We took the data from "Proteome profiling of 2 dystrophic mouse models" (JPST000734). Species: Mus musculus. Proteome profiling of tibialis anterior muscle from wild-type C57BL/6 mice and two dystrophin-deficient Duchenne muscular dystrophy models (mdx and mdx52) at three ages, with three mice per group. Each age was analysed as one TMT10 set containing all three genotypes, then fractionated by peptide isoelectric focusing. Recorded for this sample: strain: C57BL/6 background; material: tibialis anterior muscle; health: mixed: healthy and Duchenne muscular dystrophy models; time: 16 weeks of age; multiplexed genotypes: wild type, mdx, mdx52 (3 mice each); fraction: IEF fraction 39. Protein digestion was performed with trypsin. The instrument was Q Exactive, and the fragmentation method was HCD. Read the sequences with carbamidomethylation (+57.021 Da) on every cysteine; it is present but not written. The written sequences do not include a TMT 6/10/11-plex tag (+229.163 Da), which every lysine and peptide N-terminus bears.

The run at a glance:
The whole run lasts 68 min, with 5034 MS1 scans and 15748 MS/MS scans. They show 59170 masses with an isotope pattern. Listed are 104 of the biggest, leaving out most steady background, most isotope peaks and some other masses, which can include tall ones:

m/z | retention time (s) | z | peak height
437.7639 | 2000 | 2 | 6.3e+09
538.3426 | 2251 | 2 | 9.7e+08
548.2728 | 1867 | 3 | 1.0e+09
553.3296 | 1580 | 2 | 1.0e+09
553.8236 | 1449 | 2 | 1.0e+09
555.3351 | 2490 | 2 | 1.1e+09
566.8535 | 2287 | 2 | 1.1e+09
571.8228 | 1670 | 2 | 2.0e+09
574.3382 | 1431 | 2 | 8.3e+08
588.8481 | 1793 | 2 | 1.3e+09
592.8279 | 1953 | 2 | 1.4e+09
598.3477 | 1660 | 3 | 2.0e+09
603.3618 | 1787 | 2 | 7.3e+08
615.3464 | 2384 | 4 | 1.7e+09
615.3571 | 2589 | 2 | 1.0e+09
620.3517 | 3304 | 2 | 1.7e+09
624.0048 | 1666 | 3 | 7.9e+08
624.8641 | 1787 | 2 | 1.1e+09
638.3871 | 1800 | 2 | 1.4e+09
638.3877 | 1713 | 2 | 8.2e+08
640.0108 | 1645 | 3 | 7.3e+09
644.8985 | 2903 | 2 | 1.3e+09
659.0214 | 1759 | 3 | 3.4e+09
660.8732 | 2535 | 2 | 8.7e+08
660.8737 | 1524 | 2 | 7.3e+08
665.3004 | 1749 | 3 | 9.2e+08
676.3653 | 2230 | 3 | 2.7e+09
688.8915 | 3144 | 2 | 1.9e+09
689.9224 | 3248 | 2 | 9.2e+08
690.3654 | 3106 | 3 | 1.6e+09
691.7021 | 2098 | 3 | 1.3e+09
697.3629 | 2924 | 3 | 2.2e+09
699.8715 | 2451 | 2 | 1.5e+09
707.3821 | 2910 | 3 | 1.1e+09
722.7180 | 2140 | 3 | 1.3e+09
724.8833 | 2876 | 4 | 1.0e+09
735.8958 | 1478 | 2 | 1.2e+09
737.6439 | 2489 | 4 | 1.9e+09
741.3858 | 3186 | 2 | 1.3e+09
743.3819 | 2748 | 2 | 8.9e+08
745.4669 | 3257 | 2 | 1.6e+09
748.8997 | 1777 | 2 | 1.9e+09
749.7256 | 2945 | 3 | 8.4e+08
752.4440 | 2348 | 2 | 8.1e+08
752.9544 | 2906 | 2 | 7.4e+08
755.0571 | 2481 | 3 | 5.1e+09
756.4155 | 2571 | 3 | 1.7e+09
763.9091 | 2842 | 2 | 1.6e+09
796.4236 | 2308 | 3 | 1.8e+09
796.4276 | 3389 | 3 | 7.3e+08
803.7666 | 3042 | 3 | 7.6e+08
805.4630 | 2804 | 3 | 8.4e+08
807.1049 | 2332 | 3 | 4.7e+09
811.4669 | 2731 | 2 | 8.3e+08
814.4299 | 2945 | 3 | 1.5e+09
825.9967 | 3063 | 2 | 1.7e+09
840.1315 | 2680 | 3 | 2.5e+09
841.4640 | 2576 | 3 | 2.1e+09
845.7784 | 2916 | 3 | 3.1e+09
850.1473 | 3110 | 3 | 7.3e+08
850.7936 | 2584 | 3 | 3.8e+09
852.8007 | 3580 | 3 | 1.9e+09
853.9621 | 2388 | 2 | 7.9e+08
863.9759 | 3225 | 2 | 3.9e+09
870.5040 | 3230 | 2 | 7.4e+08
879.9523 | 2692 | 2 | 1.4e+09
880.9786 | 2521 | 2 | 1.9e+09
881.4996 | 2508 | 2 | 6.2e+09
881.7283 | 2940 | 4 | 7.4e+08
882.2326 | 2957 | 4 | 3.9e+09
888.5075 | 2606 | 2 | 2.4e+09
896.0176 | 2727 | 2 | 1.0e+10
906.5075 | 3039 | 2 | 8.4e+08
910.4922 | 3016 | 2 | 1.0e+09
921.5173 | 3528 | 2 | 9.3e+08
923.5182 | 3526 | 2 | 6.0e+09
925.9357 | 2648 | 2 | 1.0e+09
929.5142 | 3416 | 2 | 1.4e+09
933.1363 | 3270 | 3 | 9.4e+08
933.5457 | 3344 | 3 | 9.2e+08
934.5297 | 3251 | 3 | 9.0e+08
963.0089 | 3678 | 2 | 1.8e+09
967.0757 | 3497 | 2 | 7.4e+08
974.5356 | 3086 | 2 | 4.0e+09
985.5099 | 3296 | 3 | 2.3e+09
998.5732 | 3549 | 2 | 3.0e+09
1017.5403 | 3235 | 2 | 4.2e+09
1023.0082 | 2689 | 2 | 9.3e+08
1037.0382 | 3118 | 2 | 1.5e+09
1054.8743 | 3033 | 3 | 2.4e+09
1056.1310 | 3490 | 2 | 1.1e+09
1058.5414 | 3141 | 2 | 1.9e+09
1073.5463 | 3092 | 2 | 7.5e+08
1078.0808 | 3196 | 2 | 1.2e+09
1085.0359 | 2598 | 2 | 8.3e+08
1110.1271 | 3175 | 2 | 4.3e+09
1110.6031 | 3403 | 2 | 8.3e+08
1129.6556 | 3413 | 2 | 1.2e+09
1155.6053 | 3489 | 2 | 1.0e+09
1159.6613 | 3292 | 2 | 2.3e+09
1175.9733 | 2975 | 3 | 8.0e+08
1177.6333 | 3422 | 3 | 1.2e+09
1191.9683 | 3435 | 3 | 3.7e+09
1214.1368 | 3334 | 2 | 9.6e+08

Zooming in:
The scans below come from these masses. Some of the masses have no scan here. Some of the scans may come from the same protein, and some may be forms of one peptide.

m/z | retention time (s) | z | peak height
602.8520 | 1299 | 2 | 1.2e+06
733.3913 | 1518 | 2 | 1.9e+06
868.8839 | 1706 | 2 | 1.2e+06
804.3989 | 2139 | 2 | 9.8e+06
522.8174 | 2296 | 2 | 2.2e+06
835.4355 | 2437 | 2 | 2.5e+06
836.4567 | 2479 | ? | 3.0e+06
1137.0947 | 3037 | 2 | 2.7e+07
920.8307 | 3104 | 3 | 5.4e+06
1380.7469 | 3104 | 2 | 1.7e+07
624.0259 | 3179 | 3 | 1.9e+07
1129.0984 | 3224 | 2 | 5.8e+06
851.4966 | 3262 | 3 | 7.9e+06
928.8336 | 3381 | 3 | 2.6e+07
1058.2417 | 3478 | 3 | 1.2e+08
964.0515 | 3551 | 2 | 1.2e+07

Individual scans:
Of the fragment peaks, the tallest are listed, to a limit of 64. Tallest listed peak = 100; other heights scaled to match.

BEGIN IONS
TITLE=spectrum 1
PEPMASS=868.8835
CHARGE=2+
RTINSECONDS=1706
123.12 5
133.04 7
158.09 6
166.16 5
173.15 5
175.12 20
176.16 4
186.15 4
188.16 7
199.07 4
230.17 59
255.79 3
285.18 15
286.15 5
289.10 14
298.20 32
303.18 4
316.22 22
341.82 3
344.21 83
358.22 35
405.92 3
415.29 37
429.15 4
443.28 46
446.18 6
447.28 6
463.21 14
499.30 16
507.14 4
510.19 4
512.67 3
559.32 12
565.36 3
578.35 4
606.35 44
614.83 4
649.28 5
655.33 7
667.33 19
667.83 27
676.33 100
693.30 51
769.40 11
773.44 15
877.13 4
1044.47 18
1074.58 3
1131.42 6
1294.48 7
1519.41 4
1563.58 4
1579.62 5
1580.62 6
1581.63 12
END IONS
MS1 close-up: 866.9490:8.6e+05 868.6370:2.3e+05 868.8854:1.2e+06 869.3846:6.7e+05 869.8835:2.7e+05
Assigned peaks: 133.04 C(cam) immonium, 158.09 y1-NH3+, 175.12 y1+, 230.17 whole tag, 286.15 y2-NH3+, 289.10 internal CQ, 303.18 y2+, 316.22 a1+, 344.21 b1+, 415.29 a2+, 443.28 b2+, 446.18 y3-NH3+, 463.21 y3+, 578.35 a3+, 606.35 b3+, 693.30 y5+, 769.40 b4+, 1044.47 b6+, 1131.42 y8+, 1294.48 y9+
Candidate: NVYYCDTECQR, 0.99
Source protein: Putative protein MSS51 homolog, mitochondrial (Mss51, Q9D5Z5)

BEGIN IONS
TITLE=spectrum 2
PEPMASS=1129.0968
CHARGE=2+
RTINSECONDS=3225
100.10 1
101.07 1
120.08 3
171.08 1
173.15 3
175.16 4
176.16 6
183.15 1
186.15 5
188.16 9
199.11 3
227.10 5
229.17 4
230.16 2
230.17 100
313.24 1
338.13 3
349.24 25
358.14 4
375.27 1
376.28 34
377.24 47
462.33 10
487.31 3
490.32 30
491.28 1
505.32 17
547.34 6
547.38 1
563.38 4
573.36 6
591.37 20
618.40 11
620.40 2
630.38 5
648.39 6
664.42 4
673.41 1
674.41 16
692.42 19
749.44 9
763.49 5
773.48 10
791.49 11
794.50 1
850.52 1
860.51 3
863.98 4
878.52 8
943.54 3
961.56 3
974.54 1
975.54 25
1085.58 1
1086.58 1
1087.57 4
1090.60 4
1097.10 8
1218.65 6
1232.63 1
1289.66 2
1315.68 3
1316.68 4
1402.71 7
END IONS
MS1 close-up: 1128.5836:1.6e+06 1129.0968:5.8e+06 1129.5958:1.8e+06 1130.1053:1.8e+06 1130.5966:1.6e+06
Assigned peaks: 101.07 Q immonium, 120.08 F immonium, 199.11 internal PE-CO, 227.10 internal PE, 230.17 whole tag, 349.24 a1+, 358.14 internal PEM, 376.28 y1+, 377.24 b1+, 462.33 a2+, 487.31 y2-H2O+, 490.32 b2+, 505.32 y2+, 563.38 a3+, 573.36 b3-H2O+, 591.37 b3+, 618.40 y3+, 664.42 a4+, 674.41 b4-H2O+, 692.42 b4+, 749.44 y4+, 763.49 a5+, 773.48 b5-H2O+, 791.49 b5+, 850.52 a6+, 860.51 b6-H2O+, 878.52 b6+, 961.56 b7-CH4SO+, 975.54 y6+, 1085.58 y7-H2O+, 1086.58 y7-H2O+ iso1, 1090.60 b8-CH4SO+, 1097.10 parent-CH4SO++, 1218.65 b9-CH4SO+, 1232.63 y8+, 1315.68 y9-CH4SO+, 1316.68 y9-CH4SO+ iso1, 1402.71 y10-CH4SO+
Candidate: FLTTVSM(ox)EQPEMLEK, 0.99
Source protein: Glutathione S-transferase kappa 1 (Gstk1, Q9DCM2)

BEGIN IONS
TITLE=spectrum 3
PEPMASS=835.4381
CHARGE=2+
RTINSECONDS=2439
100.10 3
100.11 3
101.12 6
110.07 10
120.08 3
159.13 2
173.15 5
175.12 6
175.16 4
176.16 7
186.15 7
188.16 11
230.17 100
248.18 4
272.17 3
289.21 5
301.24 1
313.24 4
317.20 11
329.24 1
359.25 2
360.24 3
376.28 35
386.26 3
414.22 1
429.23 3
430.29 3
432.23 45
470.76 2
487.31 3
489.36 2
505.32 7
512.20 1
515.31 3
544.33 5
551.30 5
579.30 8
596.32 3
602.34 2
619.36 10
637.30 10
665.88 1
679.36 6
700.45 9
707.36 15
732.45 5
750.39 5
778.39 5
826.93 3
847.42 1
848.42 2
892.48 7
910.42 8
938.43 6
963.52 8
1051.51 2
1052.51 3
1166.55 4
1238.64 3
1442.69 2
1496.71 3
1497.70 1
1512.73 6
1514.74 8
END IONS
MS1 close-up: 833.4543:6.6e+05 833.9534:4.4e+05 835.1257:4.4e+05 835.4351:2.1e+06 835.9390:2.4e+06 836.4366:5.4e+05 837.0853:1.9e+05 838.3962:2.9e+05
Assigned peaks: 120.08 F immonium, 230.17 whole tag, 289.21 a1+, 317.20 b1+, 359.25 y1-NH3+, 376.28 y1+, 414.22 b2-H2O+, 432.23 b2+, 487.31 y2-H2O+, 505.32 y2+, 551.30 a3+, 579.30 b3+, 602.34 y3-NH3+, 619.36 y3+, 679.36 a4+, 707.36 b4+, 732.45 y4+, 750.39 a5+, 778.39 b5+, 826.93 parent-NH3++, 892.48 y5+, 938.43 b6+, 963.52 y6+, 1051.51 b7+, 1238.64 y8+
Candidate: SDFQACLNEK, 0.99
Source protein: Iron-responsive element-binding protein 2 (Ireb2, Q811J3)

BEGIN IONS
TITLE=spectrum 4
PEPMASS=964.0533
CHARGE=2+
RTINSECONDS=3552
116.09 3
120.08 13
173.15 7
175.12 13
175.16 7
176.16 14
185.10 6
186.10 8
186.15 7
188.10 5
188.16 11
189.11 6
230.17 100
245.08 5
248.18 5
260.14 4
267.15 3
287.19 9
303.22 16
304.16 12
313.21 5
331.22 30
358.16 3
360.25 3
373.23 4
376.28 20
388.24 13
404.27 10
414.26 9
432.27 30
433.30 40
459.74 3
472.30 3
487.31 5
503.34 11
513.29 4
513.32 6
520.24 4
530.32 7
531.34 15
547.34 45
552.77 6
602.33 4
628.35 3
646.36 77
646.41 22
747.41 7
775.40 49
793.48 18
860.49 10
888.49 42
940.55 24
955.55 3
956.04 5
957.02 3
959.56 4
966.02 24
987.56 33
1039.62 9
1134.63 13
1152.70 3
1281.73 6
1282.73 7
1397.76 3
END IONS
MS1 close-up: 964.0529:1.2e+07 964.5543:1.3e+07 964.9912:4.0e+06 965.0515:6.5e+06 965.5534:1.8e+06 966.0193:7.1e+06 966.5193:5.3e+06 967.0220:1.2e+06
Assigned peaks: 120.08 F immonium, 230.17 whole tag, 245.08 internal DE, 303.22 a1+, 331.22 b1+, 358.16 internal DEL, 376.28 y1+, 404.27 a2+, 414.26 b2-H2O+, 432.27 b2+, 433.30 y2+, 503.34 a3+, 513.32 b3-H2O+, 530.32 y3-NH3+, 531.34 b3+, 547.34 y3+, 628.35 b4-H2O+, 646.36 b4+, 646.41 y4+, 747.41 a5+, 775.40 b5+, 793.48 y5+, 860.49 a6+, 888.49 b6+, 940.55 y6+, 955.55 parent-NH3++, 956.04 parent-NH3++ iso1, 959.56 a7+, 987.56 b7+, 1039.62 y7+, 1134.63 b8+, 1152.70 y8+
Candidate: TTVDELVFFVNGK, 0.99
Source protein: Xanthine dehydrogenase/oxidase (Xdh, Q00519)

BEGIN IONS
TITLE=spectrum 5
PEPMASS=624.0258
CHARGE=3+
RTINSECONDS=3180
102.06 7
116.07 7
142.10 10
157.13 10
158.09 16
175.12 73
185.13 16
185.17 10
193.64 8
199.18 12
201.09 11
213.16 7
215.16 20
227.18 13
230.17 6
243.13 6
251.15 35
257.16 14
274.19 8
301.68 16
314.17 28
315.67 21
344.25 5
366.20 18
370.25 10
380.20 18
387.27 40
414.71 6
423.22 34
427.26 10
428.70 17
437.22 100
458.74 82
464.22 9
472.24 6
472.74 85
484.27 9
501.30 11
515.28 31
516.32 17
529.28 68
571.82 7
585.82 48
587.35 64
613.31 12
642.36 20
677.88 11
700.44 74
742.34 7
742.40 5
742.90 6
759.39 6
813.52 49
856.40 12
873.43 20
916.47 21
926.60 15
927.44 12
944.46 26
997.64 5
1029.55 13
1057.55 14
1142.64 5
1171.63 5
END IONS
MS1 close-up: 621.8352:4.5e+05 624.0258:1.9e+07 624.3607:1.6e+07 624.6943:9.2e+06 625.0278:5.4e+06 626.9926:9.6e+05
Assigned peaks: 102.06 E immonium, 157.13 internal AL-CO, 158.09 y1-NH3+, 175.12 y1+, 185.13 internal AL, 185.17 internal LV-CO, 193.64 b1++, 199.18 internal LL-CO, 201.09 internal AE, 213.16 internal LV, 227.18 internal LL, 230.17 whole tag, 243.13 internal EL, 251.15 b2++, 257.16 y2-NH3+, 274.19 y2+, 314.17 internal LAE, 315.67 b3++, 370.25 y3-NH3+, 380.20 b4++, 387.27 y3+, 427.26 internal LLAE, 428.70 b5-NH3++, 437.22 b5++, 464.22 b6-NH3++, 472.74 b6++, 484.27 b2-NH3+, 501.30 b2+, 516.32 y4+, 529.28 b7++, 585.82 b8++, 587.35 y5+, 613.31 b3-NH3+, 642.36 b9++, 677.88 b10++, 700.44 y6+, 742.40 b11++, 742.90 y13++, 759.39 b4+, 813.52 y7+, 856.40 b5-NH3+, 873.43 b5+, 916.47 a6+, 926.60 y8+, 927.44 b6-NH3+, 944.46 b6+, 997.64 y9+, 1029.55 a7+, 1057.55 b7+
Candidate: RDEENALLLAELVR, 0.99
Source protein: Carnosine synthase 1 (Carns1, Q6ZPS2)

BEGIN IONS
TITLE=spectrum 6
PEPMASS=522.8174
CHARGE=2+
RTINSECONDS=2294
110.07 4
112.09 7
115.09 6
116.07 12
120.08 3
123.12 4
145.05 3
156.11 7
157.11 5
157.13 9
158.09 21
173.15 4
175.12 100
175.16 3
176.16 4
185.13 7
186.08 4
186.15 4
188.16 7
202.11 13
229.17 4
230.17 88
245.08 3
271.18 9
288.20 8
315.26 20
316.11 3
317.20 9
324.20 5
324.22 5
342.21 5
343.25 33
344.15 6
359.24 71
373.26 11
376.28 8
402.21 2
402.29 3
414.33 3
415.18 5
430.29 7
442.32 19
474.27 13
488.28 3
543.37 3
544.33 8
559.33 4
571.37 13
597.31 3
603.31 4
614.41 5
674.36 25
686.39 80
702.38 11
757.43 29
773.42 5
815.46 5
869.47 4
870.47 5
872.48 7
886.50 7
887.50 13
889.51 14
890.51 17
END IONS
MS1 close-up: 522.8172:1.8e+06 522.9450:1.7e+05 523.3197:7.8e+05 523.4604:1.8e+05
Assigned peaks: 112.09 R-NH3 immonium, 157.11 y1-H2O+, 157.13 internal AI-CO, 158.09 y1-NH3+, 175.12 y1+, 185.13 internal AI, 230.17 whole tag, 245.08 internal ED, 271.18 y2-NH3+, 288.20 y2+, 315.26 a1+, 316.11 internal EDA, 342.21 y3-NH3+, 343.25 b1+, 344.15 internal VED, 359.24 y3+, 414.33 a2+, 415.18 internal VEDA, 442.32 b2+, 474.27 y4+, 543.37 a3+, 571.37 b3+, 603.31 y5+, 686.39 b4+, 702.38 y6+, 757.43 b5+
Candidate: IVEDAIR, 0.99
Source protein: D-glutamate cyclase, mitochondrial (Dglucy, Q8BH86)

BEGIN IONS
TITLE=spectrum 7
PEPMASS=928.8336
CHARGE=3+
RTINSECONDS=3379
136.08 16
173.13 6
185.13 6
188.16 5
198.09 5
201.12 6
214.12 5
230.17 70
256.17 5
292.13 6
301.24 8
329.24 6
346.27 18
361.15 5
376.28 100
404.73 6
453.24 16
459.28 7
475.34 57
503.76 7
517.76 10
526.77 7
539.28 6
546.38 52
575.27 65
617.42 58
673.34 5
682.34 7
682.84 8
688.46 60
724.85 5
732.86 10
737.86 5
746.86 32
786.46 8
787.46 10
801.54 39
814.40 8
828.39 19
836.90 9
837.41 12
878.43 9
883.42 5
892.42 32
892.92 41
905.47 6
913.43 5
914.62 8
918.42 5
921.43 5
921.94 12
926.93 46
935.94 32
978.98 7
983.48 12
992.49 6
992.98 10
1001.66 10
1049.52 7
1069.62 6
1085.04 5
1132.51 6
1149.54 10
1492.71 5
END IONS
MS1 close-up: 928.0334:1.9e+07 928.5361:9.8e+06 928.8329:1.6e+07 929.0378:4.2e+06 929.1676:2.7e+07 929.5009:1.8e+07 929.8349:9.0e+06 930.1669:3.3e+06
Assigned peaks: 136.08 Y immonium, 173.13 internal SI-CO, 185.13 internal LA, 201.12 internal SI, 214.12 internal AAA, 230.17 whole tag, 256.17 internal LAA, 292.13 internal YQ, 301.24 a1+, 329.24 b1+, 376.28 y1+, 453.24 b5++, 475.34 y2+, 517.76 b6++, 546.38 y3+, 575.27 b7++, 617.42 y4+, 673.34 b9-H2O++, 682.34 b9++, 682.84 b9++ iso1, 688.46 y5+, 737.86 b10-H2O++, 746.86 b10++, 801.54 y6+, 828.39 b11++, 883.42 b12-H2O++, 892.42 b12++, 892.92 b12++ iso1, 905.47 b5+, 914.62 y7+, 926.93 b13-H2O++, 935.94 b13++, 983.48 b14-H2O++, 992.49 b14++, 992.98 b14++ iso1, 1001.66 y8+, 1132.51 b7-NH3+, 1149.54 b7+, 1492.71 b10+
Candidate: VW(diox)SRDEDITEYQSILAAAVK, 0.85; alternatively something else, 0.15
Source protein: Glutathione S-transferase kappa 1 (Gstk1, Q9DCM2)

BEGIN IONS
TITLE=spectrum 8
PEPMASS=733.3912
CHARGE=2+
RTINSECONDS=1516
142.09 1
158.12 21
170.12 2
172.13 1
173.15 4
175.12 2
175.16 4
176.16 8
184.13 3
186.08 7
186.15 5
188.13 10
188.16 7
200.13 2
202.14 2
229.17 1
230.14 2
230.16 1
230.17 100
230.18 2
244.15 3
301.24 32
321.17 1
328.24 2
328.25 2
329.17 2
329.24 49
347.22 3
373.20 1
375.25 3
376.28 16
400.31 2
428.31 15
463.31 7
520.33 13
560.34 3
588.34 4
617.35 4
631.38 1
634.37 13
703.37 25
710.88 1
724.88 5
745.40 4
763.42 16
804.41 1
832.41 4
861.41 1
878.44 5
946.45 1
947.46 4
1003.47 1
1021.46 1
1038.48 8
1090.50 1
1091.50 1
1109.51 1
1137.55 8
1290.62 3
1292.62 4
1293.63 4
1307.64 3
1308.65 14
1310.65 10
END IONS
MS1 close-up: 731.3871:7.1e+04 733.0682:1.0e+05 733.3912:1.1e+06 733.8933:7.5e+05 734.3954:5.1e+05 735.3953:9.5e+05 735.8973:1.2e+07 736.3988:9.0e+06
Assigned peaks: 230.17 whole tag, 301.24 a1+, 329.24 b1+, 376.28 y1+, 400.31 a2+, 428.31 b2+, 463.31 y2+, 520.33 y3+, 560.34 a3+, 588.34 b3+, 617.35 y4-NH3+, 634.37 y4+, 703.37 b4+, 724.88 parent-NH3++, 745.40 y5-H2O+, 763.42 y5+, 804.41 a5+, 832.41 b5+, 861.41 y6-NH3+, 878.44 y6+, 946.45 b6+, 1003.47 b7+, 1038.48 y7+, 1090.50 b8+, 1091.50 b8+ iso1, 1137.55 y8+
Candidate: VVCDENGSK, 0.99
Source protein: Polyadenylate-binding protein (Pabpc4, Q6PHQ9)

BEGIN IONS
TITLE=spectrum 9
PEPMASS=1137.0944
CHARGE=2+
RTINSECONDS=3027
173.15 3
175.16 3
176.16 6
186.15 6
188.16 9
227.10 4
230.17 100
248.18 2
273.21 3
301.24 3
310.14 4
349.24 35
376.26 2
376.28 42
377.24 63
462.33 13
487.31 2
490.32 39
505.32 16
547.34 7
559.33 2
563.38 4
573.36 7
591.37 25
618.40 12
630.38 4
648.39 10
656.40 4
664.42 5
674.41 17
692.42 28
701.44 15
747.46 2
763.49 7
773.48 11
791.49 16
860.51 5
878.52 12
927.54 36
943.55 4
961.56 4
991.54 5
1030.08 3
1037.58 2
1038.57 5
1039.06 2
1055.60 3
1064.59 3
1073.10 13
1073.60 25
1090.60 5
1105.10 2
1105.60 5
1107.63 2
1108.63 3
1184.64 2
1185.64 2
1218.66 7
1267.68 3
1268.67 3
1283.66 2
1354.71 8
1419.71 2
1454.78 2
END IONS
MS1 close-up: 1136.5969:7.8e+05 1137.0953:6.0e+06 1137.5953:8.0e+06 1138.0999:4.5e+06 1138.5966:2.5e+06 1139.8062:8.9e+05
Relative to scan 2, the neutral mass is about 16.00 Da heavier. Shared peaks include that scan's b2+, b3+, b4+, b5+, b6+, y1+, y2+ and y3+. Moved by the same mass: that scan's y6+ to 991.54.
Assigned peaks: 227.10 internal PE, 230.17 whole tag, 349.24 a1+, 376.28 y1+, 377.24 b1+, 462.33 a2+, 487.31 y2-H2O+, 490.32 b2+, 505.32 y2+, 563.38 a3+, 573.36 b3-H2O+, 591.37 b3+, 618.40 y3+, 664.42 a4+, 674.41 b4-H2O+, 692.42 b4+, 701.44 y4-CH4SO+, 763.49 a5+, 773.48 b5-H2O+, 791.49 b5+, 860.51 b6-H2O+, 878.52 b6+, 927.54 y6-CH4SO+, 961.56 b7-CH4SO+, 991.54 y6+, 1055.60 y7-CH4SO+, 1090.60 b8-CH4SO+, 1105.10 parent-CH4SO++, 1105.60 parent-CH4SO++ iso1, 1184.64 y8-CH4SO+, 1185.64 y8-CH4SO+ iso1, 1218.66 b9-CH4SO+
Candidate: FLTTVSM(ox)EQPEM(ox)LEK, 0.99
Source protein: Glutathione S-transferase kappa 1 (Gstk1, Q9DCM2)

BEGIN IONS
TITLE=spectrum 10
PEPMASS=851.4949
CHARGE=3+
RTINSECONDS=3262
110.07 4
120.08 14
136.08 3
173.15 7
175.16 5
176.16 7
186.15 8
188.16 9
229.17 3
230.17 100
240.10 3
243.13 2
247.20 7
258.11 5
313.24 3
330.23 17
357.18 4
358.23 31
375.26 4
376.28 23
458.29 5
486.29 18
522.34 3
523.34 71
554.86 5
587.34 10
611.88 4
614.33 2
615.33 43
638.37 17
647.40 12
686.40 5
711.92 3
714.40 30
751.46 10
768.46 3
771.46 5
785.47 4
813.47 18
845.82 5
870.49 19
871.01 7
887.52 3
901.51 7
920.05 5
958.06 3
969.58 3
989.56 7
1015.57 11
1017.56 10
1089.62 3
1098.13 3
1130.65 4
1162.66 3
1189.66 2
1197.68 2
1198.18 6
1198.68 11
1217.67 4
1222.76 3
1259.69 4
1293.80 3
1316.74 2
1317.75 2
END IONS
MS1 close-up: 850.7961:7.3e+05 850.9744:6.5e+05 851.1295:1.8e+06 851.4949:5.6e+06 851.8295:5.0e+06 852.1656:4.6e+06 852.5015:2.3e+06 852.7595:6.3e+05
Assigned peaks: 120.08 F immonium, 230.17 whole tag, 240.10 internal QE-H2O, 243.13 internal LE, 258.11 internal QE, 330.23 a1+, 357.18 internal QEV, 358.23 b1+, 376.28 y1+, 458.29 a2+, 486.29 b2+, 523.34 y2+, 554.86 y5++, 587.34 a3+, 611.88 y6++, 615.33 b3+, 638.37 y3+, 647.40 y7++, 686.40 a4+, 711.92 y8++, 714.40 b4+, 751.46 y4+, 768.46 y9++, 785.47 a5+, 813.47 b5+, 845.82 parent-NH3+++, 870.49 b6+, 901.51 b12++, 920.05 y12++, 958.06 b13++, 969.58 y13++, 989.56 a7+, 1015.57 b14++, 1017.56 b7+, 1089.62 y15-NH3++, 1098.13 y15++, 1130.65 b8+, 1222.76 y6+, 1259.69 b9+, 1293.80 y7+
Candidate: QQEVVGFLEANKIDFK, 0.99
Source protein: SH3 domain-binding glutamic acid-rich protein (Sh3bgr, Q9WUZ7)

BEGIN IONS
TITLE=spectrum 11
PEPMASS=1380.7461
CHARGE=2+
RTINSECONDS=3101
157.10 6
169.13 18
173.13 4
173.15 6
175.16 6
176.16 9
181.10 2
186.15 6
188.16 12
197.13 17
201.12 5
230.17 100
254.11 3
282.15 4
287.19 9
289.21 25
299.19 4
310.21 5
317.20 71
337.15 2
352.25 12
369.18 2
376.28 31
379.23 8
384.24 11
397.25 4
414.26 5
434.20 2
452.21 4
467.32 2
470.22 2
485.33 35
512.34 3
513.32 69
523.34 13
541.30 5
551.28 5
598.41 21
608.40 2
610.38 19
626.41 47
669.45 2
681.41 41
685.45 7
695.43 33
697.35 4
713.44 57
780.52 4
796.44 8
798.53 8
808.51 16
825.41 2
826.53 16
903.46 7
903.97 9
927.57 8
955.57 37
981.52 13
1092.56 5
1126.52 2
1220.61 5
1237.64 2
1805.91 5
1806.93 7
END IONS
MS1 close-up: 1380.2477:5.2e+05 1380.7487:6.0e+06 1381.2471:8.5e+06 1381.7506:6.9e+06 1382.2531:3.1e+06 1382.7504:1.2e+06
Assigned peaks: 169.13 internal PV-CO, 173.13 internal IS-CO, 197.13 internal PV, 201.12 internal IS, 230.17 whole tag, 282.15 internal PPS, 289.21 a1+, 310.21 internal PVI, 317.20 b1+, 369.18 internal PPSS, 376.28 y1+, 397.25 internal PVIS, 414.26 b2+, 470.22 internal PPSST, 485.33 a3+, 513.32 b3+, 523.34 y2+, 598.41 a4+, 608.40 b4-H2O+, 610.38 y3+, 626.41 b4+, 681.41 y4+, 685.45 a5+, 695.43 b5-H2O+, 713.44 b5+, 796.44 y5+, 798.53 a6+, 808.51 b6-H2O+, 826.53 b6+, 903.46 y15++, 903.97 y15++ iso1, 927.57 a7+, 955.57 b7+, 981.52 y7+, 1092.56 y8-NH3+, 1220.61 y9-NH3+, 1237.64 y9+, 1805.91 y15+
Candidate: SPVISIEPPSSTVQQGQDASFK, 0.99
Source protein: Basement membrane-specific heparan sulfate proteoglycan core protein (Hspg2, E9PZ16)

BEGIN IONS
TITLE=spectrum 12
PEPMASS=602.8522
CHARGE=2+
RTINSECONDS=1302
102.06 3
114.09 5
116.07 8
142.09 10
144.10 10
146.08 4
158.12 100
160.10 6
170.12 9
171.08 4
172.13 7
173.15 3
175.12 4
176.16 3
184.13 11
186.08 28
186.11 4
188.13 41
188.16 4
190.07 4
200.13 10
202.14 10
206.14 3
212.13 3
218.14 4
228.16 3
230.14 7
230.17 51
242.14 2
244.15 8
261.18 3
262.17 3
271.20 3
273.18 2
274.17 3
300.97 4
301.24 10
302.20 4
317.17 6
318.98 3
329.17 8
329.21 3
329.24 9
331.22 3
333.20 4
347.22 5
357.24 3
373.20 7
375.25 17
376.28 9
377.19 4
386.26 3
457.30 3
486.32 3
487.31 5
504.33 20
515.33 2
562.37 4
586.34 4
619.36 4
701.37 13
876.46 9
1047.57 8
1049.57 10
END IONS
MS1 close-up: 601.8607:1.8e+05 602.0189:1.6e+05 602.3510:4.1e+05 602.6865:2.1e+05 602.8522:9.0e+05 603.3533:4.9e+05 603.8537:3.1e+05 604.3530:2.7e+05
Assigned peaks: 102.06 E immonium, 230.17 whole tag, 301.24 a1+, 329.24 b1+, 376.28 y1+, 386.26 b2+, 457.30 b3+, 486.32 y2-H2O+, 487.31 y2-NH3+, 504.33 y2+, 586.34 b4+, 619.36 y3+, 701.37 b5+, 876.46 y6+
Candidate: VGAEDQK, 0.99
Source protein: Diphthine methyl ester synthase (Dph5, Q9CWQ0)

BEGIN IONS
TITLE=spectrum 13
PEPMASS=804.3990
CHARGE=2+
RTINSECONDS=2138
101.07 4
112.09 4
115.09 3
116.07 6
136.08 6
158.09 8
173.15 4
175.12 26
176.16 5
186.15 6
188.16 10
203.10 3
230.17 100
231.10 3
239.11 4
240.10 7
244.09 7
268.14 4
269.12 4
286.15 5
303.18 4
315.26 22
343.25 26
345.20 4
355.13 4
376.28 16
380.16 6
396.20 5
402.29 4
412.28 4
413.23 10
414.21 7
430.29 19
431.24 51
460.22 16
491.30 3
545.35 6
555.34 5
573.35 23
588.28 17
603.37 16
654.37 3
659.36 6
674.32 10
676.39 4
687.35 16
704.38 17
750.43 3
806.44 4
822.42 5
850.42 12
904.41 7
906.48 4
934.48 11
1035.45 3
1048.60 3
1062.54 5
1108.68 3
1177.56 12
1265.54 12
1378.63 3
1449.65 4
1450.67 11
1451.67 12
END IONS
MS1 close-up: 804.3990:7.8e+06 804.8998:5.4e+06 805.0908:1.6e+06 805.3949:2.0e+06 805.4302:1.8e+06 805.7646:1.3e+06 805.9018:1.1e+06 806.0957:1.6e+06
Assigned peaks: 101.07 Q immonium, 112.09 R-NH3 immonium, 158.09 y1-NH3+, 175.12 y1+, 203.10 internal SE(me)-CO, 230.17 whole tag, 231.10 internal SE(me), 244.09 internal QD, 286.15 y2-NH3+, 303.18 y2+, 315.26 a1+, 343.25 b1+, 402.29 a2+, 412.28 b2-H2O+, 413.23 y3-H2O+, 414.21 y3-NH3+, 430.29 b2+, 431.24 y3+, 545.35 a3+, 555.34 b3-H2O+, 573.35 b3+, 674.32 y5+, 676.39 a4+, 704.38 b4+, 904.41 y7+, 906.48 a6+, 934.48 b6+, 1035.45 y8+, 1062.54 b7+, 1177.56 b8+, 1265.54 y10+
Candidate: LSE(me)MTEQDQQR, 0.90
Source protein: Creatine kinase S-type, mitochondrial (Ckmt2, Q6P8J7)

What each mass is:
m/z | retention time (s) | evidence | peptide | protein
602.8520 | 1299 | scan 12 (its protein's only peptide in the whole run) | VGAEDQK | Dph5 (rests on one peptide)
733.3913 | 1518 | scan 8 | VVCDENGSK | Pabpc4
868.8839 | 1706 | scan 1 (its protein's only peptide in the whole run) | NVYYCDTECQR | Mss51 (rests on one peptide)
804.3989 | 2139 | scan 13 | LSE(me)MTEQDQQR | Ckmt2
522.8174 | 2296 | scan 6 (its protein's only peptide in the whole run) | IVEDAIR | Dglucy (rests on one peptide)
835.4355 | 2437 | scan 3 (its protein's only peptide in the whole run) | SDFQACLNEK | Ireb2 (rests on one peptide)
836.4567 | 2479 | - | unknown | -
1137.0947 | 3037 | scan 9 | FLTTVSM(ox)EQPEM(ox)LEK | Gstk1
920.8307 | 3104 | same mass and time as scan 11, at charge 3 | SPVISIEPPSSTVQQGQDASFK | Hspg2
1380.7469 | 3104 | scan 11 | SPVISIEPPSSTVQQGQDASFK | Hspg2
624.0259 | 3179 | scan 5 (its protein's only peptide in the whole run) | RDEENALLLAELVR | Carns1 (rests on one peptide)
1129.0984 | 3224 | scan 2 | FLTTVSM(ox)EQPEMLEK | Gstk1
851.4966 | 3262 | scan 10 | QQEVVGFLEANKIDFK | Sh3bgr
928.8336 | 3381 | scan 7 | VW(diox)SRDEDITEYQSILAAAVK | Gstk1
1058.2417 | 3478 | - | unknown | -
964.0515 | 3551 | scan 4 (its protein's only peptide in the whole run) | TTVDELVFFVNGK | Xdh (rests on one peptide)

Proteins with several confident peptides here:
- Scans 2, 7 and 9: 2 peptides of Glutathione S-transferase kappa 1 (Gstk1, Q9DCM2). These scans cover residues 102-116 and 125-144 of its 226 residues.